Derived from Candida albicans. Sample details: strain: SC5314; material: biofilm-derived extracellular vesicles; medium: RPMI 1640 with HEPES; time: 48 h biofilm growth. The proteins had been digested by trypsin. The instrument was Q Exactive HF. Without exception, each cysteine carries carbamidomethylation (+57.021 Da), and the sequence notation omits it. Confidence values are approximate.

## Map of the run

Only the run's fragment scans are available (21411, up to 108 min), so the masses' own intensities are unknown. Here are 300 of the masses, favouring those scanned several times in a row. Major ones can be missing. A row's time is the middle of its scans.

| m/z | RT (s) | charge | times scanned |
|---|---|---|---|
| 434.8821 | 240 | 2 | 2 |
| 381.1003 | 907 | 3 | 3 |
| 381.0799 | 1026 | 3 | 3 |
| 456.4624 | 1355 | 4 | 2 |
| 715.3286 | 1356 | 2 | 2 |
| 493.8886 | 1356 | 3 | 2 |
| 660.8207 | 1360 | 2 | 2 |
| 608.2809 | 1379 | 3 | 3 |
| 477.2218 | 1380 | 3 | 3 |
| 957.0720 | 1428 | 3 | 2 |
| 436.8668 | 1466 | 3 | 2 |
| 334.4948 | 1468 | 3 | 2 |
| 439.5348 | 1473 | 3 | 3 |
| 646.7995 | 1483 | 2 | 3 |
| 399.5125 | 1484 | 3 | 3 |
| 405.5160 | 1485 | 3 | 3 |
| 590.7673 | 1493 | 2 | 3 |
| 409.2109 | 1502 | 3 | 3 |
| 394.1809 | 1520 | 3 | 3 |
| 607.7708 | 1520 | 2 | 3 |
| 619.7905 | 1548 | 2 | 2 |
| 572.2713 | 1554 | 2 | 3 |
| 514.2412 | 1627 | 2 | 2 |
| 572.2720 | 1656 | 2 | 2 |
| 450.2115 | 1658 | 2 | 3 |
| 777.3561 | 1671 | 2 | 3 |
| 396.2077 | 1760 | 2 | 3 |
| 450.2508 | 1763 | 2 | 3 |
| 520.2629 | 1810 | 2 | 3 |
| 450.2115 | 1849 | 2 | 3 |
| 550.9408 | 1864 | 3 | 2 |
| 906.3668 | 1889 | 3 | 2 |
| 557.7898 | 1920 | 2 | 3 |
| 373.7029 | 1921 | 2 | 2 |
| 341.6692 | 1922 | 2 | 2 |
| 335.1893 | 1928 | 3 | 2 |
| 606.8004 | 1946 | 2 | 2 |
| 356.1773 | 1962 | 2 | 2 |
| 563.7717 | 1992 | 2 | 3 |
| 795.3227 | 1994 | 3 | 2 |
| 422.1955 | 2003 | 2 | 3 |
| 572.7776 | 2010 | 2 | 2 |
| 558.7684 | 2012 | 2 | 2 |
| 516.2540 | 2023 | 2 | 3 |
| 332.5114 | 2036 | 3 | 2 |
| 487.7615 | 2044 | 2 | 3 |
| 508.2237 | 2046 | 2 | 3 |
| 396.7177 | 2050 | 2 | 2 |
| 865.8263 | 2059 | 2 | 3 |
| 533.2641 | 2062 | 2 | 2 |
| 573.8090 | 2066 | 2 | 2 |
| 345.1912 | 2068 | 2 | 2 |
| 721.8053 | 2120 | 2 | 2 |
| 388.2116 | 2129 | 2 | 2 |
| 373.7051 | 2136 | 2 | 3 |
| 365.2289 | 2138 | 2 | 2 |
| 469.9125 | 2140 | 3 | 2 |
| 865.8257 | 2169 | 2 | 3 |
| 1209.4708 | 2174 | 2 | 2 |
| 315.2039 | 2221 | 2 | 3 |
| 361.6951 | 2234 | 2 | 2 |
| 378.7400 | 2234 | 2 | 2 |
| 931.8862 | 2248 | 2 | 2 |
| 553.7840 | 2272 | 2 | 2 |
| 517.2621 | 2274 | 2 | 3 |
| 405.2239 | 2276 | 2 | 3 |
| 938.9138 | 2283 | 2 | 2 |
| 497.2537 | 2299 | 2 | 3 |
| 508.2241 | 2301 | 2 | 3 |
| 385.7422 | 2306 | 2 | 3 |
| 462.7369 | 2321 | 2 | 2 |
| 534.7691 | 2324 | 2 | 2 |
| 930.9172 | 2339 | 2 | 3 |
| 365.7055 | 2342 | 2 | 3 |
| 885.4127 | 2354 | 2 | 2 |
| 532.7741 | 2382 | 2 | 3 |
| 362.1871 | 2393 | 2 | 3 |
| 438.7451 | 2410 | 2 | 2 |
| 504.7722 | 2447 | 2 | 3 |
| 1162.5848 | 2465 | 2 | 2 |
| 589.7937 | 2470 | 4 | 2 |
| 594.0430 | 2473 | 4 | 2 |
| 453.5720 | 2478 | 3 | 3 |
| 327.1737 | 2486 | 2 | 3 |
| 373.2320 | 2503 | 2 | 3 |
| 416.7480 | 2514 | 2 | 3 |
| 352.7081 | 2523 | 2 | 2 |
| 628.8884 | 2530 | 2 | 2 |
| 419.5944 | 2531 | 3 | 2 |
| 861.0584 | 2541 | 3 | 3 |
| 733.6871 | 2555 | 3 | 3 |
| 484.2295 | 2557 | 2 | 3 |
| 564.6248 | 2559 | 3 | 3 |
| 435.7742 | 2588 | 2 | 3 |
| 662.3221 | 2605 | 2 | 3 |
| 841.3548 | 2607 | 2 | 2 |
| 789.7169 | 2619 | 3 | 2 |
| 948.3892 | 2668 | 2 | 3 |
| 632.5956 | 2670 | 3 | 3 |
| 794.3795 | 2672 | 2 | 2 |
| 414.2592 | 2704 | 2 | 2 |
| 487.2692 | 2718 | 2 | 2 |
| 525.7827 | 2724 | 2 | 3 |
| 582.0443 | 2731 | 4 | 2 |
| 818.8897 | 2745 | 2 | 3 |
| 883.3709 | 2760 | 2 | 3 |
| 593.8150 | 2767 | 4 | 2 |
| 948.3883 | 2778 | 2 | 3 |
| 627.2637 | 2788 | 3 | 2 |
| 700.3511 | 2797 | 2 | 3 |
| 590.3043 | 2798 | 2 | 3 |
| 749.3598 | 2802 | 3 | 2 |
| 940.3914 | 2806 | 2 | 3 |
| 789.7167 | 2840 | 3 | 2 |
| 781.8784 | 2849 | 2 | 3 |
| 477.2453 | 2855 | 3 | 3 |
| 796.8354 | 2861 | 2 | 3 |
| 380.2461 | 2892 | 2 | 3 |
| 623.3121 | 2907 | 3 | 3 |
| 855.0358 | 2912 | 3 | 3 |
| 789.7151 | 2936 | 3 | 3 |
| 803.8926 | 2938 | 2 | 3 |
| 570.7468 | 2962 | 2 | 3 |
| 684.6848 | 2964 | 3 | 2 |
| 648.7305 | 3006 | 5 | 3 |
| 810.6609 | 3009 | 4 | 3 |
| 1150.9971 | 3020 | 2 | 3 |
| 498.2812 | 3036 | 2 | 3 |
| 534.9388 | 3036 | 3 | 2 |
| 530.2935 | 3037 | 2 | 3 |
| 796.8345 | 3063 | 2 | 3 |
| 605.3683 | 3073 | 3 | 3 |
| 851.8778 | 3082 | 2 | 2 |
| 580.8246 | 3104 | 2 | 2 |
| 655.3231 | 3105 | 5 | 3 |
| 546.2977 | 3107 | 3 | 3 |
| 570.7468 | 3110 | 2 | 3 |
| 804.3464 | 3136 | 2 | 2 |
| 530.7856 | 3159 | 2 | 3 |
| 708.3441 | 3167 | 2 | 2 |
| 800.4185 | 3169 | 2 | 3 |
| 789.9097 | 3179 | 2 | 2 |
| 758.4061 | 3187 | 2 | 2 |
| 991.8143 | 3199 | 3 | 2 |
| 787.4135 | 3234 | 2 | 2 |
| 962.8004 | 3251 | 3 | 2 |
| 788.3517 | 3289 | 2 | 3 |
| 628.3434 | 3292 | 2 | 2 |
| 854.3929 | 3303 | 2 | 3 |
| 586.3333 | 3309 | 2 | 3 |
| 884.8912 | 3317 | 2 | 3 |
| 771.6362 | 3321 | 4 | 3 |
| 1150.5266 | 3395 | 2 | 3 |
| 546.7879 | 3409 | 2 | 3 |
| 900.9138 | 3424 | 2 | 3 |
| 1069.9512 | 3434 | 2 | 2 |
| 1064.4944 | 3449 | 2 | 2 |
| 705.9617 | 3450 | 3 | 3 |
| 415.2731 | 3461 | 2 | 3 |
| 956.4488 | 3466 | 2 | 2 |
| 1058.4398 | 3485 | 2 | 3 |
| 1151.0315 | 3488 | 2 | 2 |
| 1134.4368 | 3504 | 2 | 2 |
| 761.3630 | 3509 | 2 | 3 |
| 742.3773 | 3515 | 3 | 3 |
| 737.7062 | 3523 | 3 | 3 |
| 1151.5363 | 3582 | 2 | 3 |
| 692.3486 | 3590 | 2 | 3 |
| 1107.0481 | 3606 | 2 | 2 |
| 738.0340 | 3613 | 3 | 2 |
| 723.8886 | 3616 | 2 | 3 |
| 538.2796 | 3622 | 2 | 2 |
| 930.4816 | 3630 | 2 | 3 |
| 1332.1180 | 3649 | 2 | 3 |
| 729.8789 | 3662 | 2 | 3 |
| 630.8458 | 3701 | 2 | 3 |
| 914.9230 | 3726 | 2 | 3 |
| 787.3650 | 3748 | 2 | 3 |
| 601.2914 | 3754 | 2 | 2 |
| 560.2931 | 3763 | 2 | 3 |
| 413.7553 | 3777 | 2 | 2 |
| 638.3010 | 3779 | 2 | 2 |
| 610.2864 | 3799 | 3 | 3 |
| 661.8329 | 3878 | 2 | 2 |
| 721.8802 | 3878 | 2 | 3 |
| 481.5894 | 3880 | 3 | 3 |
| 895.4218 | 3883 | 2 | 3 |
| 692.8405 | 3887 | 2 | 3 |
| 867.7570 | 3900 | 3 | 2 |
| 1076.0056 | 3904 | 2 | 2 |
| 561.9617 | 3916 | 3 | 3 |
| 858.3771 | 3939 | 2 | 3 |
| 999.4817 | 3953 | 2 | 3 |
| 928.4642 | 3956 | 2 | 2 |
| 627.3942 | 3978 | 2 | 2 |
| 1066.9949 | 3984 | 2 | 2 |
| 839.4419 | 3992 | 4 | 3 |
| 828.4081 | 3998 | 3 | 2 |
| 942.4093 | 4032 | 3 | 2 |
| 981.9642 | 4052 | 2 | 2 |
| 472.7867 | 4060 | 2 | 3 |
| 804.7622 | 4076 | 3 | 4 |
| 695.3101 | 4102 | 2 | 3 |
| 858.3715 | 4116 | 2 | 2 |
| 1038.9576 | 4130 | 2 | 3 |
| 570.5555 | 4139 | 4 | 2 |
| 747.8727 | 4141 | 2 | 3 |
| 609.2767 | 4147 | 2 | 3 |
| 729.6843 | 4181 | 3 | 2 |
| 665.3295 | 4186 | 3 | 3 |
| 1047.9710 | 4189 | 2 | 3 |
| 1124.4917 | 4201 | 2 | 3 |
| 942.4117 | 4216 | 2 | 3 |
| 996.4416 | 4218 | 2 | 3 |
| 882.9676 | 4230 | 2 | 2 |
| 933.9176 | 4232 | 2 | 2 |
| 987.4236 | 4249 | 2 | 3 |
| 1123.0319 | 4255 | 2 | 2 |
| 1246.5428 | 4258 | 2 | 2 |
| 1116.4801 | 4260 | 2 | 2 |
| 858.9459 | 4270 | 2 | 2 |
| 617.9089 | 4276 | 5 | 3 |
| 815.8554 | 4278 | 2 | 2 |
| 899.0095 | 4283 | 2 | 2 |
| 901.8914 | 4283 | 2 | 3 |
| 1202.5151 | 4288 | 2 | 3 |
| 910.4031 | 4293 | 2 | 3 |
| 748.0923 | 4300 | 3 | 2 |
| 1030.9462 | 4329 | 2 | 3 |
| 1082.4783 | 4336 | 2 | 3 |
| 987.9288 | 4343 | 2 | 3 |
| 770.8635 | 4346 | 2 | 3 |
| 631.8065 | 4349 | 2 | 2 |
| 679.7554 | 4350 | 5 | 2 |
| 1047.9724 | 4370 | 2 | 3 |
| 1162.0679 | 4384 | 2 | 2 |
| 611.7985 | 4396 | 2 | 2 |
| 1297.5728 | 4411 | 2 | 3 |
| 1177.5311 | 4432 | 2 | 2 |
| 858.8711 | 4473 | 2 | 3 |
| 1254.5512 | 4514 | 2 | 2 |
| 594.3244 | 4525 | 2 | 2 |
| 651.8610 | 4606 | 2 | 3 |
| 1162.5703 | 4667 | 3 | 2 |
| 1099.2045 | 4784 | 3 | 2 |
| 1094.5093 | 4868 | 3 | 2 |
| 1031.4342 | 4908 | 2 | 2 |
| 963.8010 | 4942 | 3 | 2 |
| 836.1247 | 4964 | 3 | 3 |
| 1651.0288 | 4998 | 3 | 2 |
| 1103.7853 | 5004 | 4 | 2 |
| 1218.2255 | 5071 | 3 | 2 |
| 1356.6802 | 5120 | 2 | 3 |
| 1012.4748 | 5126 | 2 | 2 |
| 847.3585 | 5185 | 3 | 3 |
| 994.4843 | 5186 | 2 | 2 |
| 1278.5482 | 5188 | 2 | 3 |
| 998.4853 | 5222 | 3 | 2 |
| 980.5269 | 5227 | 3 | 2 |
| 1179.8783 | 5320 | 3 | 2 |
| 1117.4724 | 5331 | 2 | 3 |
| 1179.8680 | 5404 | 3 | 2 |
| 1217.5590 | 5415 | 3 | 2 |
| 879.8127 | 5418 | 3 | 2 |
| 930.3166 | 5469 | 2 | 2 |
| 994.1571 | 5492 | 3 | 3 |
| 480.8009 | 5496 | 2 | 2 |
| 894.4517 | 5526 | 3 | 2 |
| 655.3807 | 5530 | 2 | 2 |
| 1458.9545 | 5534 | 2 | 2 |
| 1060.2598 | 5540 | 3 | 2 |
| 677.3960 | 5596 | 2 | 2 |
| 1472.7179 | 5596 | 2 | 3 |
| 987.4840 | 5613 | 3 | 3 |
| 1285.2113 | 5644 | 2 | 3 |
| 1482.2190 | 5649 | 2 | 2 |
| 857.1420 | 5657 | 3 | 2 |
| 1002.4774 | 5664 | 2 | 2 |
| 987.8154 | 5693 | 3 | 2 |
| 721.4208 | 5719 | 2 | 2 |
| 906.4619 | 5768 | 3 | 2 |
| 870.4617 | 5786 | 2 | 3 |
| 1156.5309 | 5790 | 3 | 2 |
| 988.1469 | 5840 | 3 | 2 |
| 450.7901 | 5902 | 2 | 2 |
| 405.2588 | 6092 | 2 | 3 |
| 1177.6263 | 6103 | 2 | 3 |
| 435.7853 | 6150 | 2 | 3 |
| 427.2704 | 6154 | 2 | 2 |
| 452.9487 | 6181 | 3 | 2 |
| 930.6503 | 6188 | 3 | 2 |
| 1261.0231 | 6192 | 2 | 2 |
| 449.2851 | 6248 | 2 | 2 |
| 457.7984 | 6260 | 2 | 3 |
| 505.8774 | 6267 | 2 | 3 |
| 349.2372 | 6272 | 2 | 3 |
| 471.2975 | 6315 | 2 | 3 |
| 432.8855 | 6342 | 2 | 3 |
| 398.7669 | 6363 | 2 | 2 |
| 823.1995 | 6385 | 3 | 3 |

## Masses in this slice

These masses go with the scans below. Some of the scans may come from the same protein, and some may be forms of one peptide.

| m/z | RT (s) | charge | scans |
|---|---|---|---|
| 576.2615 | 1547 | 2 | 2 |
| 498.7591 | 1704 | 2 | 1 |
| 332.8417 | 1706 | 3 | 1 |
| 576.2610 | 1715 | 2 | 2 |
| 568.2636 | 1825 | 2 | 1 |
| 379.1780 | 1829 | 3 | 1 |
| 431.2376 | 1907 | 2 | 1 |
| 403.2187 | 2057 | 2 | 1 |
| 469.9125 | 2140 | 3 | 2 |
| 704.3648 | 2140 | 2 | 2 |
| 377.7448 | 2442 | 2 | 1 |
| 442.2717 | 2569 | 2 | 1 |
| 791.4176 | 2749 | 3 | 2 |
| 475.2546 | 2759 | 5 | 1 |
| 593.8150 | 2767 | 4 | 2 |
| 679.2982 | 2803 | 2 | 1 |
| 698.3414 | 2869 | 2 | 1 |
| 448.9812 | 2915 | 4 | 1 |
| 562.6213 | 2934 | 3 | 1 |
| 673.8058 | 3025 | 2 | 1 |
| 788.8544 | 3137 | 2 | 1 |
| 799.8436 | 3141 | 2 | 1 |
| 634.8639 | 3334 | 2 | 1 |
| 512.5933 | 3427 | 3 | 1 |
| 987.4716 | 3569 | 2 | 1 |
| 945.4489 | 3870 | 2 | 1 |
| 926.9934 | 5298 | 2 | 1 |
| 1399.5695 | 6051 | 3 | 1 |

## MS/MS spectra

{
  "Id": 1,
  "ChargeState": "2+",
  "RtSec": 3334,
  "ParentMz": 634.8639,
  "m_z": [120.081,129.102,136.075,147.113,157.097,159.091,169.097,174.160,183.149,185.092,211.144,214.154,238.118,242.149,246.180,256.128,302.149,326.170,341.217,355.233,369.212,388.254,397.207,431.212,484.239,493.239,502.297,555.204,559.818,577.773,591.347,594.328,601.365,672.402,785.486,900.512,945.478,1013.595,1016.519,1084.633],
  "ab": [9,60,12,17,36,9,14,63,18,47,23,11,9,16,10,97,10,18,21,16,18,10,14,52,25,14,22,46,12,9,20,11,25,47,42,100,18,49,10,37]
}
Peptide candidates:
1. SPALDLAVNAAVK (confidence 99%)
From: Proteinase B (CAALFM_C703860WA, A0A1D8PRH0)
Matched peaks:
129.102 y(1)-H2O+
147.113 y(1)+
157.097 a(2)+
169.097 int. PA
185.092 b(2)+
238.118 b(3)-H2O+
242.149 int. AAV
246.180 y(2)+
256.128 b(3)+
341.217 a(4)+
369.212 b(4)+
388.254 y(4)+
397.207 int. PALD
484.239 b(5)+
502.297 y(5)+
591.347 y(12)++
601.365 y(6)+
672.402 y(7)+
785.486 y(8)+
900.512 y(9)+
1013.595 y(10)+
1084.633 y(11)+

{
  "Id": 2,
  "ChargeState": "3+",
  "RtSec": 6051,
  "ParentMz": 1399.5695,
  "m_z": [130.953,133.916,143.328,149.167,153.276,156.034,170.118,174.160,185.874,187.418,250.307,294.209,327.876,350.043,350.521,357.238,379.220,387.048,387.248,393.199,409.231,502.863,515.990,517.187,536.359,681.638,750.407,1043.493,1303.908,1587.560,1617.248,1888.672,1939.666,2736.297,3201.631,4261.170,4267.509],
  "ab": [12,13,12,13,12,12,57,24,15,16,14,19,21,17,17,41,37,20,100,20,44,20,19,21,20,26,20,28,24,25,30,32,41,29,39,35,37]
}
Peptide candidates: unidentified

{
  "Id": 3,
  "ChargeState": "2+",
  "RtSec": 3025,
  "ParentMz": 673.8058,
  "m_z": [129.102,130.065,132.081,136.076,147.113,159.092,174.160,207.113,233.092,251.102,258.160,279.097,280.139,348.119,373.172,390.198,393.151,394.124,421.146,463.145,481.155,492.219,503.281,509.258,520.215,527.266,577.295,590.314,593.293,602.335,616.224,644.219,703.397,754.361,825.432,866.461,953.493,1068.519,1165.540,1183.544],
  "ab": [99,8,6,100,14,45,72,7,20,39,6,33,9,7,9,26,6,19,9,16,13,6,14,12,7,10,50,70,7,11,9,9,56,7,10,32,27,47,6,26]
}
Peptide candidates:
1. YDDSYISLNEK (confidence 99%)
From: Cell surface Cu-only superoxide dismutase 5 (SOD5, Q5AD07)
Matched peaks:
129.102 y(1)-H2O+
136.076 immonium Y
147.113 y(1)+
251.102 a(2)+
279.097 b(2)+
373.172 y(3)-NH3+
390.198 y(3)+
394.124 b(3)+
463.145 b(4)-H2O+
481.155 b(4)+
503.281 y(4)+
590.314 y(5)+
616.224 a(5)+
644.219 b(5)+
703.397 y(6)+
866.461 y(7)+
953.493 y(8)+
1068.519 y(9)+
1165.540 y(10)-H2O+
1183.544 y(10)+

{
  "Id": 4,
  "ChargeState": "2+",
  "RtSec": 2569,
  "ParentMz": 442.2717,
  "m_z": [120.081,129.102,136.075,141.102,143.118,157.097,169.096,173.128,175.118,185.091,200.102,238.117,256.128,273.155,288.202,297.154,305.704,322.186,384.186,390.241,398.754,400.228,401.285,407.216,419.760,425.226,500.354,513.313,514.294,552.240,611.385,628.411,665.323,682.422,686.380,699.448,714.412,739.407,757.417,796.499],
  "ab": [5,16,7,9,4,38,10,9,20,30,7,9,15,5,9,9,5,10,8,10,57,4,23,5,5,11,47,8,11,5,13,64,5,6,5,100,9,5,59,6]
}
Peptide candidates:
1. SPAQVLLR (confidence 99%)
From: D-xylose reductase [NAD(P)H] (GRE3, A0A1D8PNK3)
Matched peaks:
141.102 int. PA-CO
157.097 a(2)+
169.096 int. PA
175.118 y(1)+
185.091 b(2)+
200.102 int. AQ
238.117 b(3)-H2O+
256.128 b(3)+
288.202 y(2)+
297.154 int. PAQ
384.186 b(4)+
390.241 y(7)-NH3++
398.754 y(7)++
401.285 y(3)+
500.354 y(4)+
611.385 y(5)-NH3+
628.411 y(5)+
682.422 y(6)-NH3+
699.448 y(6)+
796.499 y(7)+

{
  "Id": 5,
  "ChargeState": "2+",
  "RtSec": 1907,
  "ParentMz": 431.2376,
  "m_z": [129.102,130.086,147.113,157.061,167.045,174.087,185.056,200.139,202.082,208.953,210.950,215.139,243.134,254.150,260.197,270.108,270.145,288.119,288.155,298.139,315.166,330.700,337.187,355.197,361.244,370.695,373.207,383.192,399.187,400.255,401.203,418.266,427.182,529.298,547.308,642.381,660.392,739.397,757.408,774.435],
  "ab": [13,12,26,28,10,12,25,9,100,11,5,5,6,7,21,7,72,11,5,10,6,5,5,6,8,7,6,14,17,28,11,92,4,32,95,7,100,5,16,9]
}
Peptide candidates:
1. SNIEGTIK (confidence 99%)
From: Cell surface Cu-only superoxide dismutase 5 (SOD5, Q5AD07)
Matched peaks:
129.102 y(1)-H2O+
130.086 y(1)-NH3+
147.113 y(1)+
174.087 a(2)+
185.056 b(2)-NH3+
202.082 b(2)+
215.139 int. TI
243.134 int. IE
260.197 y(2)+
270.108 int. EGT-H2O
288.119 int. EGT
298.139 b(3)-NH3+
315.166 b(3)+
330.700 y(6)++
361.244 y(3)+
400.255 y(4)-H2O+
401.203 int. IEGT
418.266 y(4)+
427.182 b(4)-NH3+
529.298 y(5)-H2O+
547.308 y(5)+
642.381 y(6)-H2O+
660.392 y(6)+
757.408 y(7)-NH3+
774.435 y(7)+

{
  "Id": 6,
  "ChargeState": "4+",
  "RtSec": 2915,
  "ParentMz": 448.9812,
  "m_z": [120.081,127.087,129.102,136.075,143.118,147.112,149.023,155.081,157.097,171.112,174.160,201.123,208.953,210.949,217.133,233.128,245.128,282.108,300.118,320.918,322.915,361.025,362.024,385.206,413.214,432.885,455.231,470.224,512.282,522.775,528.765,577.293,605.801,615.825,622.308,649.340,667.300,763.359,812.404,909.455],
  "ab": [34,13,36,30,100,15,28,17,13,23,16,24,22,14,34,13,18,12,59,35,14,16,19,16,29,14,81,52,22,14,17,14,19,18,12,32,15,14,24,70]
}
Peptide candidates:
1. GLPSDIGPFPYHVHEK (confidence 99%)
From: Cell surface Cu-only superoxide dismutase 5 (SOD5, Q5AD07)
Matched peaks:
120.081 immonium F
127.087 int. GP-CO
129.102 y(1)-H2O+
136.075 immonium Y
143.118 a(2)+
147.112 y(1)+
155.081 int. GP
171.112 b(2)+
217.133 int. PF-CO
245.128 int. PF
282.108 int. PSD-H2O
300.118 int. PSD
413.214 y(3)+
455.231 y(7)++
470.224 b(5)+
512.282 y(4)+
528.765 y(8)++
577.293 y(9)++
605.801 y(10)++
649.340 y(5)+
812.404 y(6)+
909.455 y(7)+

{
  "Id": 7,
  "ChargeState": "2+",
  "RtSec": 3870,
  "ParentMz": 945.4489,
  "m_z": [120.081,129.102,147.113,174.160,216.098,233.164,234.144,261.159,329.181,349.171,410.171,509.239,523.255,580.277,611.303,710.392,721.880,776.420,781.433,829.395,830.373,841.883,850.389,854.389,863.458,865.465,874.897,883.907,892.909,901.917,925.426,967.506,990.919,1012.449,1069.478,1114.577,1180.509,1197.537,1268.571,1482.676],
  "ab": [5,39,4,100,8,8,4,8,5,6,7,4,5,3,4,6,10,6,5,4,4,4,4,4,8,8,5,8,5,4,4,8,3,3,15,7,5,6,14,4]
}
Peptide candidates:
1. IFFDVAQGSANEYVDSK (confidence 99%)
From: Erp5p (ERP5, A0A1D8PF48)
Matched peaks:
120.081 immonium F
129.102 y(1)-H2O+
147.113 y(1)+
216.098 int. GSA
233.164 a(2)+
234.144 y(2)+
261.159 b(2)+
349.171 y(3)+
410.171 int. FFD
509.239 int. FFDV
523.255 b(4)+
611.303 y(5)+
854.389 y(7)+
925.426 y(8)+
1012.449 y(9)+
1069.478 y(10)+
1180.509 y(11)-NH3+
1197.537 y(11)+
1268.571 y(12)+
1482.676 y(14)+

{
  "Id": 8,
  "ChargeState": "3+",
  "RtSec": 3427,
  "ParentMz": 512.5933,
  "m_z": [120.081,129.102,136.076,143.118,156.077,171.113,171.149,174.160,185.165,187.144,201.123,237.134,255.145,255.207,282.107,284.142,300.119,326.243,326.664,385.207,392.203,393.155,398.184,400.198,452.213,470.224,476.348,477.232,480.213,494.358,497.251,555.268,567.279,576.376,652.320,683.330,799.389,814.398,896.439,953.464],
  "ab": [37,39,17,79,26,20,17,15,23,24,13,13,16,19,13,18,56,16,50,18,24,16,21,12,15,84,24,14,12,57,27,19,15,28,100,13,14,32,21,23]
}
Against scan 6, this peptide measures about 257.14 Da lighter. Recurring here: that scan's b(2)+ and b(5)+. Shifted by that mass: that scan's y(3)+ to 156.077 (y(1)+ here), y(4)+ to 255.145 (y(2)+ here), y(5)+ to 392.203 (y(3)+ here), y(6)+ to 555.268 (y(4)+ here), y(7)+ to 652.320 (y(5)+ here).
Peptide candidates:
1. GLPSDIGPFPYHVH (confidence 99%)
From: Cell surface Cu-only superoxide dismutase 5 (SOD5, Q5AD07)
Matched peaks:
120.081 immonium F
136.076 immonium Y
143.118 a(2)+
156.077 y(1)+
171.113 b(2)+
237.134 y(2)-H2O+
255.145 y(2)+
282.107 int. PSD-H2O
300.119 int. PSD
326.664 y(5)++
392.203 y(3)+
398.184 int. PYH
400.198 y(6)++
452.213 b(5)-H2O+
470.224 b(5)+
477.232 y(8)++
497.251 int. PYHV
555.268 y(4)+
567.279 int. PSDIGP
652.320 y(5)+
683.330 y(12)++
799.389 y(6)+
896.439 y(7)+
953.464 y(8)+

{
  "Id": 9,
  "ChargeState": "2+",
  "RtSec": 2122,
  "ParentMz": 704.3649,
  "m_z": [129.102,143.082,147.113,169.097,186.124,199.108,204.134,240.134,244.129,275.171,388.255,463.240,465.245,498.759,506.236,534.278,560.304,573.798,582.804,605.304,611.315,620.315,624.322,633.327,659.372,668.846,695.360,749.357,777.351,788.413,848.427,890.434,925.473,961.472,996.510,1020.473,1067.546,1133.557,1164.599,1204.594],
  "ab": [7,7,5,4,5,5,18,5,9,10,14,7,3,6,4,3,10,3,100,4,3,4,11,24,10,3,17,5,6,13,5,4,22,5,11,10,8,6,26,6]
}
Peptide candidates:
1. AATPAAHEVGDLAGK (confidence 99%)
From: Cell surface Cu-only superoxide dismutase 5 (SOD5, Q5AD07)
Matched peaks:
129.102 y(1)-H2O+
143.082 b(2)+
147.113 y(1)+
169.097 int. PA
186.124 y(2)-H2O+
199.108 int. TP
204.134 y(2)+
240.134 int. PAA
244.129 b(3)+
275.171 y(3)+
388.255 y(4)+
463.240 y(9)++
465.245 b(6)-H2O+
498.759 y(10)++
506.236 int. PAAHE
534.278 y(11)++
560.304 y(6)+
573.798 y(12)-H2O++
582.804 y(12)++
605.304 int. PAAHEV
620.315 b(7)+
624.322 y(13)-H2O++
633.327 y(13)++
659.372 y(7)+
668.846 y(14)++
695.360 precursor-H2O++
749.357 b(8)+
788.413 y(8)+
848.427 b(9)+
925.473 y(9)+
996.510 y(10)+
1020.473 b(11)+
1067.546 y(11)+
1133.557 b(12)+
1164.599 y(12)+
1204.594 b(13)+

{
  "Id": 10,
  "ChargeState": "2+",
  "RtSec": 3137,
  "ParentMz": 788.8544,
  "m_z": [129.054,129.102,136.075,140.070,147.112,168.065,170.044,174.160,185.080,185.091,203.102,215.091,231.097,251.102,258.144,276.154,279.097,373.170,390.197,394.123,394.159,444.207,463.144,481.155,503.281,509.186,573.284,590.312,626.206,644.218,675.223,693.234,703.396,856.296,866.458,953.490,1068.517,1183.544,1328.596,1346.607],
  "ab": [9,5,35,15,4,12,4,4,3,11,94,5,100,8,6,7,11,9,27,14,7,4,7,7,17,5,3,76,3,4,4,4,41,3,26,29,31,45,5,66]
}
Relative to scan 3, the neutral mass is about 230.10 Da heavier. Recurring here: scan 3's y(3)+, y(4)+, y(5)+, y(6)+, y(7)+, y(8)+, y(9)+ and y(10)+. Moved by the same mass: scan 3's b(2)+ to 509.186 (b(4)+ here).
Peptide candidates:
1. TEYDDSYISLNEK (confidence 99%)
From: Cell surface Cu-only superoxide dismutase 5 (SOD5, Q5AD07)
Matched peaks:
129.102 y(1)-H2O+
136.075 immonium Y
147.112 y(1)+
203.102 a(2)+
231.097 b(2)+
251.102 int. SY
258.144 y(2)-H2O+
276.154 y(2)+
279.097 int. YD
373.170 y(3)-NH3+
390.197 y(3)+
394.123 int. YDD
394.159 b(3)+
444.207 int. SLNE
481.155 int. YDDS
503.281 y(4)+
509.186 b(4)+
573.284 y(5)-NH3+
590.312 y(5)+
693.234 b(6)-H2O+
703.396 y(6)+
856.296 b(7)-H2O+
866.458 y(7)+
953.490 y(8)+
1068.517 y(9)+
1183.544 y(10)+
1328.596 y(11)-H2O+
1346.607 y(11)+

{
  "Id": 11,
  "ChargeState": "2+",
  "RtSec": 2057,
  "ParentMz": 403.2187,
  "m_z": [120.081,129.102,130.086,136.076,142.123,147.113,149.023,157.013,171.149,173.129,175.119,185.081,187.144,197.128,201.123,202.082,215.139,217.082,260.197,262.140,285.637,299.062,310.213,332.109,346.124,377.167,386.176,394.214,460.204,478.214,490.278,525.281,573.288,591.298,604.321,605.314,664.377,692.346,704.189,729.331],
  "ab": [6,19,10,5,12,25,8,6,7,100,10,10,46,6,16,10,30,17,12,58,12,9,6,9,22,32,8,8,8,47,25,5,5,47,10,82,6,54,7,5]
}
Peptide candidates:
1. LSTELDK (confidence 50%)
From: Centrosomin N-terminal motif 1 domain-containing protein (CAALFM_C407080CA, A0A1D8PMR4), if the peptide is right
Matched peaks:
129.102 y(1)-H2O+
130.086 y(1)-NH3+
147.113 y(1)+
173.129 a(2)+
201.123 b(2)+
262.140 y(2)+
394.214 precursor-H2O++
605.314 y(5)+
692.346 y(6)+

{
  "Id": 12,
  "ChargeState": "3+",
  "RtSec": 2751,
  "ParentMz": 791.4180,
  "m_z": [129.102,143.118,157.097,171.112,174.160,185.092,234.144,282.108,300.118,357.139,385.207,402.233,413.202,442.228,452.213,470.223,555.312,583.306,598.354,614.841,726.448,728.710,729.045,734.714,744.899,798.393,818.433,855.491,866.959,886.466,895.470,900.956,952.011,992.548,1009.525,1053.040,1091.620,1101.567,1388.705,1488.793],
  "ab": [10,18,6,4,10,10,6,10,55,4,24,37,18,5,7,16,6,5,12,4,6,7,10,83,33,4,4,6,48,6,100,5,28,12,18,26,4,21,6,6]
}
Against scan 6, this peptide measures about 579.34 Da heavier. Recurring here: that scan's b(2)+ and b(5)+. Moved by the same mass, divided by the ion's charge: that scan's y(1)+ to 726.448 (y(7)+ here), y(3)+ to 992.548 (y(9)+ here), y(4)+ to 1091.620 (y(10)+ here), y(7)+ to 1488.793 (y(13)+ here), y(7)++ to 744.899 (y(13)++ here).
Peptide candidates:
1. GLPSDIGPFPYHVHEKPVPASK (confidence 99%)
From: Cell surface Cu-only superoxide dismutase 5 (SOD5, Q5AD07)
Matched peaks:
129.102 y(1)-H2O+
143.118 a(2)+
157.097 int. PS-CO
171.112 b(2)+
185.092 int. PS
234.144 y(2)+
282.108 int. PSD-H2O
300.118 int. PSD
385.207 y(4)-NH3+
402.233 y(4)+
413.202 int. LPSD
442.228 a(5)+
452.213 b(5)-H2O+
470.223 b(5)+
555.312 a(6)+
583.306 b(6)+
598.354 y(6)+
614.841 y(11)++
726.448 y(7)+
734.714 y(20)+++
744.899 y(13)++
818.433 y(14)++
855.491 y(8)+
866.959 y(15)++
886.466 y(16)-H2O++
895.470 y(16)++
952.011 y(17)++
992.548 y(9)+
1009.525 y(18)++
1053.040 y(19)++
1091.620 y(10)+
1101.567 y(20)++
1488.793 y(13)+

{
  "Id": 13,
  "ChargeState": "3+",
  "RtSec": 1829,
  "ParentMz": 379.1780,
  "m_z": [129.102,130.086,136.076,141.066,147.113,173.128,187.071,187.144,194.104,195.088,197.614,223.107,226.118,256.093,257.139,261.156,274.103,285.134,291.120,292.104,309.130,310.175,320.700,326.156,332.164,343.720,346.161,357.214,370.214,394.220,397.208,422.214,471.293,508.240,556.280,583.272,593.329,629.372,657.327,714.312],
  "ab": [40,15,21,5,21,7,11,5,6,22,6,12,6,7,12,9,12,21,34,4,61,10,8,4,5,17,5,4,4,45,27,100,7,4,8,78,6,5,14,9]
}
Peptide candidates:
1. HGNIMGESYK (confidence 99%)
From: Cell surface Cu-only superoxide dismutase 5 (SOD5, Q5AD07)
Matched peaks:
129.102 y(1)-H2O+
130.086 y(1)-NH3+
136.076 immonium Y
147.113 y(1)+
187.071 int. GE
195.088 b(2)+
256.093 int. GES-H2O
274.103 int. GES
291.120 b(3)-H2O+
292.104 b(3)-NH3+
309.130 b(3)+
310.175 y(2)+
394.220 a(4)+
397.208 y(3)+
422.214 b(4)+
508.240 y(4)-H2O+
583.272 y(5)+
714.312 y(6)+

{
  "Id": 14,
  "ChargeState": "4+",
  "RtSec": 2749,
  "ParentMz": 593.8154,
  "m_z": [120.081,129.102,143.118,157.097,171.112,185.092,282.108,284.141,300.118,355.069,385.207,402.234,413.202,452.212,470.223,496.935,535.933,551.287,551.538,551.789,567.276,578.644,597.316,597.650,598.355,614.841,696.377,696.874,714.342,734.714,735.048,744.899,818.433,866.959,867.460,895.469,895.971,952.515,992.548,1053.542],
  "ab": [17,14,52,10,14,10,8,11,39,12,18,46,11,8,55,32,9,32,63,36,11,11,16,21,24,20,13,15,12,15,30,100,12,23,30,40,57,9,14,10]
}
Same neutral mass as scan 12, at another charge and at about the same time. Shared peaks include scan 12's y(6)+, y(9)+, y(11)++, y(13)++, y(14)++, y(15)++, y(16)++ and y(20)+++.
Peptide candidates:
1. GLPSDIGPFPYHVHEKPVPASK (confidence 99%)
From: Cell surface Cu-only superoxide dismutase 5 (SOD5, Q5AD07)
Matched peaks:
120.081 immonium F
129.102 y(1)-H2O+
143.118 a(2)+
157.097 int. PS-CO
171.112 b(2)+
185.092 int. PS
282.108 int. PSD-H2O
300.118 int. PSD
385.207 y(4)-NH3+
402.234 y(4)+
413.202 int. LPSD
452.212 b(5)-H2O+
470.223 b(5)+
496.935 y(13)+++
551.287 y(20)++++
551.538 y(20)++++ 13C
551.789 y(20)++++ 13C2
567.276 int. PSDIGP
597.316 y(16)+++
597.650 y(16)+++ 13C
598.355 y(6)+
614.841 y(11)++
696.377 y(12)++
696.874 y(12)++ 13C
734.714 y(20)+++
735.048 y(20)+++ 13C
744.899 y(13)++
818.433 y(14)++
866.959 y(15)++
867.460 y(15)++ 13C
895.469 y(16)++
895.971 y(16)++ 13C
992.548 y(9)+

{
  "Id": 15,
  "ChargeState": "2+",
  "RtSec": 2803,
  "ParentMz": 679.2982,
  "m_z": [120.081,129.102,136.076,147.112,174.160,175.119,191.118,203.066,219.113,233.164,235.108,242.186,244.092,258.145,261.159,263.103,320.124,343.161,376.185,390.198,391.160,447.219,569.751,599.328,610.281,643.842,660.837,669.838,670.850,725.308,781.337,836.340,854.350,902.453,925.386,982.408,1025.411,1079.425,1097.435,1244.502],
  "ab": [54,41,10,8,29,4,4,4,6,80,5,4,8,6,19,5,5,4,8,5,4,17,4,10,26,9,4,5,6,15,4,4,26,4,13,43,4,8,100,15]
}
Peptide candidates:
1. LFDGAEDYGNEK (confidence 99%)
From: D-xylose reductase [NAD(P)H] (GRE3, A0A1D8PNK3)
Matched peaks:
120.081 immonium F
129.102 y(1)-H2O+
136.076 immonium Y
147.112 y(1)+
233.164 a(2)+
235.108 int. FD-CO
244.092 int. NE
258.145 y(2)-H2O+
261.159 b(2)+
263.103 int. FD
320.124 int. FDG
376.185 b(3)+
390.198 y(3)+
391.160 int. FDGA
447.219 y(4)+
610.281 y(5)+
725.308 y(6)+
836.340 y(7)-H2O+
854.350 y(7)+
925.386 y(8)+
982.408 y(9)+
1079.425 y(10)-H2O+
1097.435 y(10)+
1244.502 y(11)+

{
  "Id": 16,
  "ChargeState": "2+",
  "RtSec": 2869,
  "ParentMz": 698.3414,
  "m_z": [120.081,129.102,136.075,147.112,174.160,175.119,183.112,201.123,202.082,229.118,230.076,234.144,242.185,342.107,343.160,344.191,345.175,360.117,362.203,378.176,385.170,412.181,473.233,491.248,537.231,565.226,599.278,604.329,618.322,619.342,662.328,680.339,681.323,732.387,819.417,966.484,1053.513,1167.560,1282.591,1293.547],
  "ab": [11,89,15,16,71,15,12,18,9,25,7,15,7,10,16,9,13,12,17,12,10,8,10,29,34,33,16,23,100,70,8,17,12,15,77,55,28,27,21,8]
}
Peptide candidates:
1. LDNSFSQLEQSK (confidence 99%)
From: Nicotinamide-nucleotide adenylyltransferase (CAALFM_C113270WA, Q5AL24)
Matched peaks:
120.081 immonium F
129.102 y(1)-H2O+
147.112 y(1)+
201.123 a(2)+
202.082 int. NS
229.118 b(2)+
230.076 int. DN
234.144 y(2)+
343.160 b(3)+
344.191 y(3)-H2O+
345.175 y(3)-NH3+
362.203 y(3)+
412.181 b(4)-H2O+
473.233 y(4)-H2O+
491.248 y(4)+
604.329 y(5)+
732.387 y(6)+
819.417 y(7)+
966.484 y(8)+
1053.513 y(9)+
1167.560 y(10)+
1282.591 y(11)+

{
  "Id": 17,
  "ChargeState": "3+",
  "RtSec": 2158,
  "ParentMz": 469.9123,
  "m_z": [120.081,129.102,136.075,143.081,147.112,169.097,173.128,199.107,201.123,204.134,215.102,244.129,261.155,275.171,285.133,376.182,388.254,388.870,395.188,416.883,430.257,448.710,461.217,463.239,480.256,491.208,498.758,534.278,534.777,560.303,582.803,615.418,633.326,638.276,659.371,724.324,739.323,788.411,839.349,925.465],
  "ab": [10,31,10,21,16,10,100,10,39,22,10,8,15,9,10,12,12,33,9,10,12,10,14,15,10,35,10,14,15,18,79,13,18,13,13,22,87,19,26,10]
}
The same neutral mass as scan 9, in a different charge state. The peaks in common include scan 9's y(7)+, y(8)+, y(9)+, y(9)++, y(10)++, y(11)++, y(12)++ and y(13)++.
Peptide candidates:
1. AATPAAHEVGDLAGK (confidence 99%)
From: Cell surface Cu-only superoxide dismutase 5 (SOD5, Q5AD07)
Matched peaks:
129.102 y(1)-H2O+
143.081 b(2)+
147.112 y(1)+
204.134 y(2)+
244.129 b(3)+
275.171 y(3)+
388.254 y(4)+
388.870 y(12)+++
463.239 y(9)++
498.758 y(10)++
534.278 y(11)++
534.777 y(11)++ 13C
560.303 y(6)+
582.803 y(12)++
633.326 y(13)++
659.371 y(7)+
788.411 y(8)+
925.465 y(9)+

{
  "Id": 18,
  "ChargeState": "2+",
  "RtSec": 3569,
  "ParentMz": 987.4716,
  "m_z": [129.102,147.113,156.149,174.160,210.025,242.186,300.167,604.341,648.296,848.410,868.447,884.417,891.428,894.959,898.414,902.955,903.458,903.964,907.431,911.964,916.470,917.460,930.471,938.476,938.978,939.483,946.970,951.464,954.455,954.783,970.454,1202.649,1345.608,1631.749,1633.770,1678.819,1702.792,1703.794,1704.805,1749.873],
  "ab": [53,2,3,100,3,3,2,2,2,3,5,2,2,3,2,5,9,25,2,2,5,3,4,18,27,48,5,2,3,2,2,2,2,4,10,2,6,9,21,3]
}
Peptide candidates: no peptide assigned

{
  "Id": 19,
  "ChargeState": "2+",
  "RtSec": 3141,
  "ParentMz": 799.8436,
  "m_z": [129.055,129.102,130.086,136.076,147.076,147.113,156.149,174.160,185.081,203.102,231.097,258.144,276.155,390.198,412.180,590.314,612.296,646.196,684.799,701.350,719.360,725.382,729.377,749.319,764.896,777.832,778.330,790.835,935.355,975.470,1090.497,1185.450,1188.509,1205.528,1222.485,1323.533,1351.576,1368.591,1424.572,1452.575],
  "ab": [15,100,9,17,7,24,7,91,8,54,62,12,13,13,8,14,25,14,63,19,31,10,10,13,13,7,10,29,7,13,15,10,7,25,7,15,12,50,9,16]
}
Against scan 10, this peptide measures about 21.98 Da heavier. The peaks in common include that scan's b(2)+, y(1)+, y(2)+, y(3)+ and y(5)+. Shifted by that mass: scan 10's y(9)+ to 1090.497, y(10)+ to 1205.528, y(11)+ to 1368.591.
Peptide candidates:
1. TEYDDSYISLNEK and a sodium ion in place of a proton (+21.982 Da), position not fixed by the fragments (confidence 90%)
From: Cell surface Cu-only superoxide dismutase 5 (SOD5, Q5AD07)
Matched peaks:
129.102 y(1)-H2O+
130.086 y(1)-NH3+
136.076 immonium Y
147.113 y(1)+
203.102 a(2)+
231.097 b(2)+
258.144 y(2)-H2O+
276.155 y(2)+
390.198 y(3)+
590.314 y(5)+
646.196 b(5)+
684.799 y(11)++
749.319 y(12)++
790.835 precursor-H2O++
1090.497 y(9)+
1188.509 y(10)-NH3+
1205.528 y(10)+
1323.533 b(11)+
1351.576 y(11)-NH3+
1368.591 y(11)+
1424.572 a(12)+
1452.575 b(12)+

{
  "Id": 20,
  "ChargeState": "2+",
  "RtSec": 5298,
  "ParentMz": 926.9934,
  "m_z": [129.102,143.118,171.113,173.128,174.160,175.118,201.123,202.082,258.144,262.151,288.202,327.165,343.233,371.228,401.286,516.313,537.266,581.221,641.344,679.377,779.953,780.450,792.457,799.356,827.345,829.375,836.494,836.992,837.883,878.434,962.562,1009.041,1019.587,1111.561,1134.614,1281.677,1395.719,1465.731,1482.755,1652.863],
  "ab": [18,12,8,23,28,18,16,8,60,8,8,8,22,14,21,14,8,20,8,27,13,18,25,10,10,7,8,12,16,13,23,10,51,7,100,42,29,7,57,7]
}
Peptide candidates:
1. SIGISNFN[+0.9840]GGLIYDLIR (confidence 99%)
From: D-xylose reductase [NAD(P)H] (GRE3, A0A1D8PNK3)
Matched peaks:
143.118 int. IG-CO
171.113 int. IG
173.128 a(2)+
175.118 y(1)+
201.123 b(2)+
202.082 int. SN
258.144 b(3)+
288.202 y(2)+
343.233 a(4)+
371.228 b(4)+
401.286 y(3)+
516.313 y(4)+
641.344 y(11)++
679.377 y(5)+
792.457 y(6)+
962.562 y(8)+
1019.587 y(9)+
1134.614 y(10)+
1281.677 y(11)+
1395.719 y(12)+
1465.731 y(13)-NH3+
1482.755 y(13)+
1652.863 y(15)+

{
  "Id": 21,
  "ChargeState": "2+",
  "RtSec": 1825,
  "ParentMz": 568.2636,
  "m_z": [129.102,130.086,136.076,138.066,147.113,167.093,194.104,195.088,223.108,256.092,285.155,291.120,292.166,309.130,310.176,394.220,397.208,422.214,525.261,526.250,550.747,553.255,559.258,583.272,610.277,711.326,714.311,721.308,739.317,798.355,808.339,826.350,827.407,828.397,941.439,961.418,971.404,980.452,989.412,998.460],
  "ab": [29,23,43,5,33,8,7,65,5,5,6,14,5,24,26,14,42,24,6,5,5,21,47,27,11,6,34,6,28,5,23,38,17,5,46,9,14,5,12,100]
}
Same neutral mass as scan 13, in a different charge state and at about the same time. Recurring here: scan 13's b(2)+, b(3)+, b(4)+, y(1)+, y(2)+, y(3)+, y(5)+ and y(6)+.
Peptide candidates:
1. HGNIMGESYK (confidence 99%)
From: Cell surface Cu-only superoxide dismutase 5 (SOD5, Q5AD07)
Matched peaks:
129.102 y(1)-H2O+
130.086 y(1)-NH3+
136.076 immonium Y
147.113 y(1)+
167.093 a(2)+
195.088 b(2)+
285.155 int. GNI
291.120 b(3)-H2O+
292.166 y(2)-H2O+
309.130 b(3)+
310.176 y(2)+
394.220 a(4)+
397.208 y(3)+
422.214 b(4)+
525.261 a(5)+
526.250 y(4)+
553.255 b(5)+
559.258 precursor-H2O++
583.272 y(5)+
610.277 b(6)+
711.326 a(7)+
714.311 y(6)+
721.308 b(7)-H2O+
739.317 b(7)+
798.355 a(8)+
808.339 b(8)-H2O+
826.350 b(8)+
941.439 y(8)+
961.418 a(9)+
971.404 b(9)-H2O+
980.452 y(9)-H2O+
989.412 b(9)+
998.460 y(9)+

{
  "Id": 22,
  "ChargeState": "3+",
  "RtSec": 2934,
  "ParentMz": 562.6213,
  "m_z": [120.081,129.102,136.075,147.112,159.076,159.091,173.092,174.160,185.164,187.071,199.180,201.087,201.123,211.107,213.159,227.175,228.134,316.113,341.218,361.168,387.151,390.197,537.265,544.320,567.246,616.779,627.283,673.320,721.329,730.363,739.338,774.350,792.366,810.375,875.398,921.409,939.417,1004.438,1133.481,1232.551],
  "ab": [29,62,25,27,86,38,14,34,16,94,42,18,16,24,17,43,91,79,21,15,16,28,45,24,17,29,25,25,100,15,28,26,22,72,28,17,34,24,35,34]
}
Peptide candidates:
1. VQIIVEETFDNNHK (confidence 99%)
From: Erp5p (ERP5, A0A1D8PF48)
Matched peaks:
120.081 immonium F
129.102 y(1)-H2O+
147.112 y(1)+
211.107 b(2)-NH3+
228.134 b(2)+
341.218 b(3)+
567.246 y(9)++
616.779 y(10)++
627.283 y(5)+
673.320 y(11)++
774.350 y(6)+
875.398 y(7)+
1004.438 y(8)+
1133.481 y(9)+
1232.551 y(10)+

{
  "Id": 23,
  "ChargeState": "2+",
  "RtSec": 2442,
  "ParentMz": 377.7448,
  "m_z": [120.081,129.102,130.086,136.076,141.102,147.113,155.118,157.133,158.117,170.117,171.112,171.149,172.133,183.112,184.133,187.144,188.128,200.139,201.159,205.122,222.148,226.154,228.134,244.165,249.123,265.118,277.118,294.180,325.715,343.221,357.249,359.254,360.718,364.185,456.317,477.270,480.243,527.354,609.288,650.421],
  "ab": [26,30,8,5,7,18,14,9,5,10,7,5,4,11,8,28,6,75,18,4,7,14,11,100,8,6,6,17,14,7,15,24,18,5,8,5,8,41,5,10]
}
Peptide candidates:
1. NIAVIPK (confidence 99%)
From: D-xylose reductase [NAD(P)H] (GRE3, A0A1D8PNK3)
Matched peaks:
129.102 y(1)-H2O+
130.086 y(1)-NH3+
147.113 y(1)+
171.112 int. AV
200.139 a(2)+
226.154 y(2)-H2O+
228.134 b(2)+
244.165 y(2)+
357.249 y(3)+
456.317 y(4)+
527.354 y(5)+

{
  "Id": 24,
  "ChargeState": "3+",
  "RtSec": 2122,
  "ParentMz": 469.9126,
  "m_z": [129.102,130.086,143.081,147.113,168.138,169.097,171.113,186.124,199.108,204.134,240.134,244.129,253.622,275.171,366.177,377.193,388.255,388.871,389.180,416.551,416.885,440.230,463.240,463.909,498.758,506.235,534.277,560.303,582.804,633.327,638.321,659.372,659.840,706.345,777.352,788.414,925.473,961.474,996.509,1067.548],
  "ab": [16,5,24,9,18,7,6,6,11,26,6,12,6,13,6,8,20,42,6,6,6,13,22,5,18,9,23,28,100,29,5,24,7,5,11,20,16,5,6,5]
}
Same neutral mass as scan 9, in a different charge state and at about the same time. Shared peaks include that scan's y(9)+, y(9)++, y(10)+, y(10)++, y(11)+, y(11)++, y(12)++ and y(13)++.
Peptide candidates:
1. AATPAAHEVGDLAGK (confidence 99%)
From: Cell surface Cu-only superoxide dismutase 5 (SOD5, Q5AD07)
Matched peaks:
129.102 y(1)-H2O+
130.086 y(1)-NH3+
143.081 b(2)+
147.113 y(1)+
169.097 int. PA
171.113 int. TP-CO
186.124 y(2)-H2O+
199.108 int. TP
204.134 y(2)+
240.134 int. PAA
244.129 b(3)+
275.171 y(3)+
366.177 b(8)-H2O++
377.193 int. PAAH
388.255 y(4)+
388.871 y(12)+++
463.240 y(9)++
463.909 precursor-H2O+++
498.758 y(10)++
506.235 int. PAAHE
534.277 y(11)++
560.303 y(6)+
582.804 y(12)++
633.327 y(13)++
659.372 y(7)+
659.840 y(14)-H2O++
788.414 y(8)+
925.473 y(9)+
996.509 y(10)+
1067.548 y(11)+

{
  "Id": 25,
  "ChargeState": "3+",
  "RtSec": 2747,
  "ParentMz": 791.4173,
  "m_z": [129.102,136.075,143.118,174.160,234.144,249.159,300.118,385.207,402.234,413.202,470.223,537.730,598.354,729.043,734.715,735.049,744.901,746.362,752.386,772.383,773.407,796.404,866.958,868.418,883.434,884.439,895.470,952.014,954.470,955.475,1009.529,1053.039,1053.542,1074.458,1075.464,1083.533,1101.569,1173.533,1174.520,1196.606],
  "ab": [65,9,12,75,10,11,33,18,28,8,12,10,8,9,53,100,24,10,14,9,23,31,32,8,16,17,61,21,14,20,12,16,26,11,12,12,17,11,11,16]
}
Same precursor as scan 12 and at about the same time. Recurring here: that scan's y(13)++, y(15)++, y(16)++, y(17)++, y(18)++, y(19)++, y(20)++ and y(20)+++.
Peptide candidates:
1. GLPSDIGPFPYHVHEKPVPASK (confidence 90%)
From: Cell surface Cu-only superoxide dismutase 5 (SOD5, Q5AD07)
Matched peaks:
129.102 y(1)-H2O+
136.075 immonium Y
143.118 a(2)+
234.144 y(2)+
300.118 int. PSD
385.207 y(4)-NH3+
402.234 y(4)+
413.202 int. LPSD
470.223 b(5)+
598.354 y(6)+
734.715 y(20)+++
735.049 y(20)+++ 13C
744.901 y(13)++
866.958 y(15)++
895.470 y(16)++
952.014 y(17)++
1009.529 y(18)++
1053.039 y(19)++
1053.542 y(19)++ 13C
1101.569 y(20)++

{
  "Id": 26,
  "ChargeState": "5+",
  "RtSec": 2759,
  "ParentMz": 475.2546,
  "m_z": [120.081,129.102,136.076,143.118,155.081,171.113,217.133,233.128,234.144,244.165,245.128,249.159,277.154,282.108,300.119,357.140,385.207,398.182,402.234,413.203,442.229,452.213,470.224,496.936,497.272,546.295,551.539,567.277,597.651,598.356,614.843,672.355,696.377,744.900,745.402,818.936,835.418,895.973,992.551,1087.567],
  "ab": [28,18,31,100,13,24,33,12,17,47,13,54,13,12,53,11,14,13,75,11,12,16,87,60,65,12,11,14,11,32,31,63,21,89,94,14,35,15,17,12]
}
Same neutral mass as scan 14, at another charge and at about the same time. Recurring here: scan 14's b(5)+, y(4)+, y(6)+, y(9)+, y(11)++, y(12)++, y(13)++ and y(13)+++.
Peptide candidates:
1. GLPSDIGPFPYHVHEKPVPASK (confidence 90%)
From: Cell surface Cu-only superoxide dismutase 5 (SOD5, Q5AD07)
Matched peaks:
120.081 immonium F
129.102 y(1)-H2O+
136.076 immonium Y
143.118 a(2)+
155.081 int. GP
171.113 b(2)+
217.133 int. PF-CO
234.144 y(2)+
245.128 int. PF
282.108 int. PSD-H2O
300.119 int. PSD
385.207 y(4)-NH3+
398.182 int. PYH
402.234 y(4)+
413.203 int. LPSD
442.229 a(5)+
452.213 b(5)-H2O+
470.224 b(5)+
496.936 y(13)+++
497.272 y(13)+++ 13C
567.277 int. PSDIGP
598.356 y(6)+
614.843 y(11)++
696.377 y(12)++
744.900 y(13)++
745.402 y(13)++ 13C
992.551 y(9)+

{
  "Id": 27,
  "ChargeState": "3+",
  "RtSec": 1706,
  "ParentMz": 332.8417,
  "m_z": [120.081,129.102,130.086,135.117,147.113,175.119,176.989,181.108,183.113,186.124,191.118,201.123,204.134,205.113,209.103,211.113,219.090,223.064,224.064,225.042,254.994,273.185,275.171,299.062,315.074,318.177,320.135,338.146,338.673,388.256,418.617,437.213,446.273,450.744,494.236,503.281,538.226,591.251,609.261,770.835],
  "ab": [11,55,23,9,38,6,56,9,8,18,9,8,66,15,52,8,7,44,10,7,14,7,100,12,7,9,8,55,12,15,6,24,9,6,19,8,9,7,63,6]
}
Compared with scan 17, the neutral mass is about 411.21 Da lighter. Shared peaks include scan 17's y(1)+, y(2)+, y(3)+ and y(4)+.
Peptide candidates:
1. AHEVGDLAGK (confidence 99%)
From: Cell surface Cu-only superoxide dismutase 5 (SOD5, Q5AD07)
Matched peaks:
129.102 y(1)-H2O+
130.086 y(1)-NH3+
147.113 y(1)+
181.108 a(2)+
186.124 y(2)-H2O+
204.134 y(2)+
209.103 b(2)+
275.171 y(3)+
320.135 b(3)-H2O+
338.146 b(3)+
388.256 y(4)+
437.213 b(4)+
494.236 b(5)+
503.281 y(5)+
591.251 b(6)-H2O+
609.261 b(6)+

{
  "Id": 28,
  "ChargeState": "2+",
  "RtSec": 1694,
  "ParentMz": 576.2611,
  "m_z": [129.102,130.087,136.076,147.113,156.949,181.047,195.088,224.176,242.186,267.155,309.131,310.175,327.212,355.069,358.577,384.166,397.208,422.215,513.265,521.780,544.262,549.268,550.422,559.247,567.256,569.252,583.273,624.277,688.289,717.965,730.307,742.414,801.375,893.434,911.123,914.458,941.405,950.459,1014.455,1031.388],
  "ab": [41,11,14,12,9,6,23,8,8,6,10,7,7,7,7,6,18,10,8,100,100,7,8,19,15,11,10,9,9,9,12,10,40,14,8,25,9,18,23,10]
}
Compared with scan 21, this peptide measures about 16.00 Da heavier. Recurring here: that scan's b(2)+, b(3)+, b(4)+, y(1)+, y(2)+, y(3)+ and y(5)+. Shifted by that mass: that scan's b(5)+ to 569.252, y(6)+ to 730.307, y(9)+ to 1014.455.
Peptide candidates:
1. HGNIM[+15.9949]GESYK (confidence 99%)
From: Cell surface Cu-only superoxide dismutase 5 (SOD5, Q5AD07)
Matched peaks:
129.102 y(1)-H2O+
130.087 y(1)-NH3+
136.076 immonium Y
147.113 y(1)+
195.088 b(2)+
309.131 b(3)+
310.175 y(2)+
397.208 y(3)+
422.215 b(4)+
544.262 precursor-CH4SO++
567.256 precursor-H2O++
569.252 b(5)+
583.273 y(5)+
730.307 y(6)+
893.434 y(8)-CH4SO+
941.405 b(9)-CH4SO+
950.459 y(9)-CH4SO+
1014.455 y(9)+

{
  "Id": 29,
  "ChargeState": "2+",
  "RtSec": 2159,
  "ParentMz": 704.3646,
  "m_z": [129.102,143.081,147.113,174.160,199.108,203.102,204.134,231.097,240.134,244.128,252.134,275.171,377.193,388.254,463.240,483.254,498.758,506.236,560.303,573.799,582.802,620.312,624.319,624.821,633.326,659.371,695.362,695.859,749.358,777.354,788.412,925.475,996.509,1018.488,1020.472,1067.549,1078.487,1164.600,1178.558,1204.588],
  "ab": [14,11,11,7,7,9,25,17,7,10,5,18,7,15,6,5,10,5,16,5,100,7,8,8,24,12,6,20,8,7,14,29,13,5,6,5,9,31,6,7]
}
The same neutral mass as scan 17, in a different charge state and at about the same time. Shared peaks include that scan's y(6)+, y(7)+, y(8)+, y(9)+, y(9)++, y(10)++, y(12)++ and y(13)++.
Peptide candidates:
1. AATPAAHEVGDLAGK (confidence 99%)
From: Cell surface Cu-only superoxide dismutase 5 (SOD5, Q5AD07)
Matched peaks:
129.102 y(1)-H2O+
143.081 b(2)+
147.113 y(1)+
199.108 int. TP
204.134 y(2)+
240.134 int. PAA
244.128 b(3)+
275.171 y(3)+
377.193 int. PAAH
388.254 y(4)+
463.240 y(9)++
483.254 b(6)+
498.758 y(10)++
506.236 int. PAAHE
560.303 y(6)+
573.799 y(12)-H2O++
582.802 y(12)++
620.312 b(7)+
624.319 y(13)-H2O++
624.821 y(13)-H2O++ 13C
633.326 y(13)++
659.371 y(7)+
695.362 precursor-H2O++
749.358 b(8)+
788.412 y(8)+
925.475 y(9)+
996.509 y(10)+
1020.472 b(11)+
1067.549 y(11)+
1164.600 y(12)+
1204.588 b(13)+

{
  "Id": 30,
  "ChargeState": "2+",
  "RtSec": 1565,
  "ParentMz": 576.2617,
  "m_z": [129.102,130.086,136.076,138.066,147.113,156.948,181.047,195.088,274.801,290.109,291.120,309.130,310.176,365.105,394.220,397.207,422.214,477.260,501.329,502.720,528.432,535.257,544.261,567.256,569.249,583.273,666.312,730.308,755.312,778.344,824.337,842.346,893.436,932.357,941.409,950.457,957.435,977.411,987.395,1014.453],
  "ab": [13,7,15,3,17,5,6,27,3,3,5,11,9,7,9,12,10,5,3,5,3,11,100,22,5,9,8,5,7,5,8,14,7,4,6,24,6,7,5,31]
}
The same precursor as scan 28, but 2 min earlier. Recurring here: scan 28's b(4)+, b(5)+, y(1)+, y(2)+, y(3)+, y(5)+, y(6)+ and y(9)+.
Peptide candidates:
1. HGNIM[+15.9949]GESYK (confidence 99%)
From: Cell surface Cu-only superoxide dismutase 5 (SOD5, Q5AD07)
Matched peaks:
129.102 y(1)-H2O+
130.086 y(1)-NH3+
136.076 immonium Y
147.113 y(1)+
195.088 b(2)+
291.120 b(3)-H2O+
309.130 b(3)+
310.176 y(2)+
394.220 a(4)+
397.207 y(3)+
422.214 b(4)+
544.261 precursor-CH4SO++
567.256 precursor-H2O++
569.249 b(5)+
583.273 y(5)+
666.312 y(6)-CH4SO+
730.308 y(6)+
755.312 b(7)+
778.344 b(8)-CH4SO+
824.337 b(8)-H2O+
842.346 b(8)+
893.436 y(8)-CH4SO+
941.409 b(9)-CH4SO+
950.457 y(9)-CH4SO+
957.435 y(8)+
987.395 b(9)-H2O+
1014.453 y(9)+

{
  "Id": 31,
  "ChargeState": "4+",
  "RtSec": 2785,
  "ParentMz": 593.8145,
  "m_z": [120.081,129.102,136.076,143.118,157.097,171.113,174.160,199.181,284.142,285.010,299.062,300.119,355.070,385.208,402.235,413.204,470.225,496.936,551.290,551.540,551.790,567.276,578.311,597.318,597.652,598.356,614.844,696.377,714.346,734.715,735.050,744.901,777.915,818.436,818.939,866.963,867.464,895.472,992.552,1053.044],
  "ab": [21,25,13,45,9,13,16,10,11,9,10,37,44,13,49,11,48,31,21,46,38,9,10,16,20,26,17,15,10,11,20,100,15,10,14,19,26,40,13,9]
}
The same neutral mass as scan 25, in a different charge state. The peaks in common include that scan's b(5)+, y(4)+, y(6)+, y(13)++, y(15)++, y(16)++, y(19)++ and y(20)+++.
Peptide candidates:
1. GLPSDIGPFPYHVHEKPVPASK (confidence 99%)
From: Cell surface Cu-only superoxide dismutase 5 (SOD5, Q5AD07)
Matched peaks:
120.081 immonium F
129.102 y(1)-H2O+
136.076 immonium Y
143.118 a(2)+
171.113 b(2)+
300.119 int. PSD
385.208 y(4)-NH3+
402.235 y(4)+
413.204 int. LPSD
470.225 b(5)+
496.936 y(13)+++
551.290 y(20)++++
551.540 y(20)++++ 13C
551.790 y(20)++++ 13C2
567.276 int. PSDIGP
578.311 y(15)+++
597.318 y(16)+++
597.652 y(16)+++ 13C
598.356 y(6)+
614.844 y(11)++
696.377 y(12)++
734.715 y(20)+++
735.050 y(20)+++ 13C
744.901 y(13)++
818.436 y(14)++
818.939 y(14)++ 13C
866.963 y(15)++
867.464 y(15)++ 13C
895.472 y(16)++
992.552 y(9)+
1053.044 y(19)++

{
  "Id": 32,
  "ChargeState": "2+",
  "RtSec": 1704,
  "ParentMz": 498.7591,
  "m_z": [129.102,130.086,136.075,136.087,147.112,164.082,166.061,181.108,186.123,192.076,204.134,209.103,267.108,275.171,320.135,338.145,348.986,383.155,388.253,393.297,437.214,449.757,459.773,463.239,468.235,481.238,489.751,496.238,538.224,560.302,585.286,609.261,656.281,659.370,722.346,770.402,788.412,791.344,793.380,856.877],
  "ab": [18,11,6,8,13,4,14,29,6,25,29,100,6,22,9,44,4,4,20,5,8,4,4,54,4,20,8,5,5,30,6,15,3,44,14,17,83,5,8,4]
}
Same neutral mass as scan 27, at another charge and at about the same time. Shared peaks include scan 27's b(2)+, b(3)+, b(4)+, b(6)+, y(1)+, y(2)+, y(3)+ and y(4)+.
Peptide candidates:
1. AHEVGDLAGK (confidence 99%)
From: Cell surface Cu-only superoxide dismutase 5 (SOD5, Q5AD07)
Matched peaks:
129.102 y(1)-H2O+
130.086 y(1)-NH3+
147.112 y(1)+
181.108 a(2)+
186.123 y(2)-H2O+
204.134 y(2)+
209.103 b(2)+
267.108 int. HE
275.171 y(3)+
320.135 b(3)-H2O+
338.145 b(3)+
388.253 y(4)+
437.214 b(4)+
463.239 y(9)++
489.751 precursor-H2O++
560.302 y(6)+
609.261 b(6)+
659.370 y(7)+
722.346 b(7)+
770.402 y(8)-H2O+
788.412 y(8)+
793.380 b(8)+

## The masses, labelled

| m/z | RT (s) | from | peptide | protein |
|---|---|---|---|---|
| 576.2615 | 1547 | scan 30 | HGNIM[+15.9949]GESYK | SOD5 |
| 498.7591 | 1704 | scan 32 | AHEVGDLAGK | SOD5 |
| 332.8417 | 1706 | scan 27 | AHEVGDLAGK | SOD5 |
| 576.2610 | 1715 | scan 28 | HGNIM[+15.9949]GESYK | SOD5 |
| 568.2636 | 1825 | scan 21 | HGNIMGESYK | SOD5 |
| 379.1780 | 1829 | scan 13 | HGNIMGESYK | SOD5 |
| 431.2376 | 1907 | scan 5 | SNIEGTIK | SOD5 |
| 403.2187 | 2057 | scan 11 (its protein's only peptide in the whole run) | LSTELDK (uncertain) | Centrosomin N-terminal motif 1 domain-containing protein (A0A1D8PMR4), if the peptide is right (rests on one peptide) |
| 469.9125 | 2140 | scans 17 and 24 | AATPAAHEVGDLAGK | SOD5 |
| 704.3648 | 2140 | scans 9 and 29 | AATPAAHEVGDLAGK | SOD5 |
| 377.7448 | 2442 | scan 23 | NIAVIPK | GRE3 |
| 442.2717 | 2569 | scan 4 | SPAQVLLR | GRE3 |
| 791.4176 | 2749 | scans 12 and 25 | GLPSDIGPFPYHVHEKPVPASK | SOD5 |
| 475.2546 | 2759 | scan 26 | GLPSDIGPFPYHVHEKPVPASK | SOD5 |
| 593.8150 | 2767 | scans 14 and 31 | GLPSDIGPFPYHVHEKPVPASK | SOD5 |
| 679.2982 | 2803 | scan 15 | LFDGAEDYGNEK | GRE3 |
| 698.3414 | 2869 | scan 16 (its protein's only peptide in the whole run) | LDNSFSQLEQSK | Nicotinamide-nucleotide adenylyltransferase (Q5AL24) (rests on one peptide) |
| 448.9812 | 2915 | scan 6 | GLPSDIGPFPYHVHEK | SOD5 |
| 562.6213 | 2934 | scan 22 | VQIIVEETFDNNHK | ERP5 |
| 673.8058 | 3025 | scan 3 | YDDSYISLNEK | SOD5 |
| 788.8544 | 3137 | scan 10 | TEYDDSYISLNEK | SOD5 |
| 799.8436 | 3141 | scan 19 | TEYDDSYISLNEK, carrying a sodium ion in place of a proton (+21.982 Da) at an undetermined site | SOD5 |
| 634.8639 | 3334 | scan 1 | SPALDLAVNAAVK | Proteinase B (A0A1D8PRH0) |
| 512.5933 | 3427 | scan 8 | GLPSDIGPFPYHVH | SOD5 |
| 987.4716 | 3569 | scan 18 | no label | - |
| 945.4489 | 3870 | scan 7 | IFFDVAQGSANEYVDSK | ERP5 |
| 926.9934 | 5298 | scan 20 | SIGISNFN[+0.9840]GGLIYDLIR | GRE3 |
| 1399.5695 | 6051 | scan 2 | no label | - |

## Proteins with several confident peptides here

- Scans 3, 5, 6, 8, 9, 10, 12, 13, 14, 17, 19, 21, 24, 25, 26, 27, 28, 29, 30, 31 and 32: 9 peptides of Cell surface Cu-only superoxide dismutase 5 (SOD5, Q5AD07). These scans cover residues 40-47, 64-85 and 103-140 of its 228 residues.
- Scans 4, 15, 20 and 23: 4 peptides of D-xylose reductase [NAD(P)H] (GRE3, A0A1D8PNK3). These scans cover residues 94-105, 214-230, 304-311 and 317-323 of its 371 residues.
- Scans 7 and 22: 2 peptides of Erp5p (ERP5, A0A1D8PF48). These scans cover residues 69-82 and 123-139 of its 218 residues.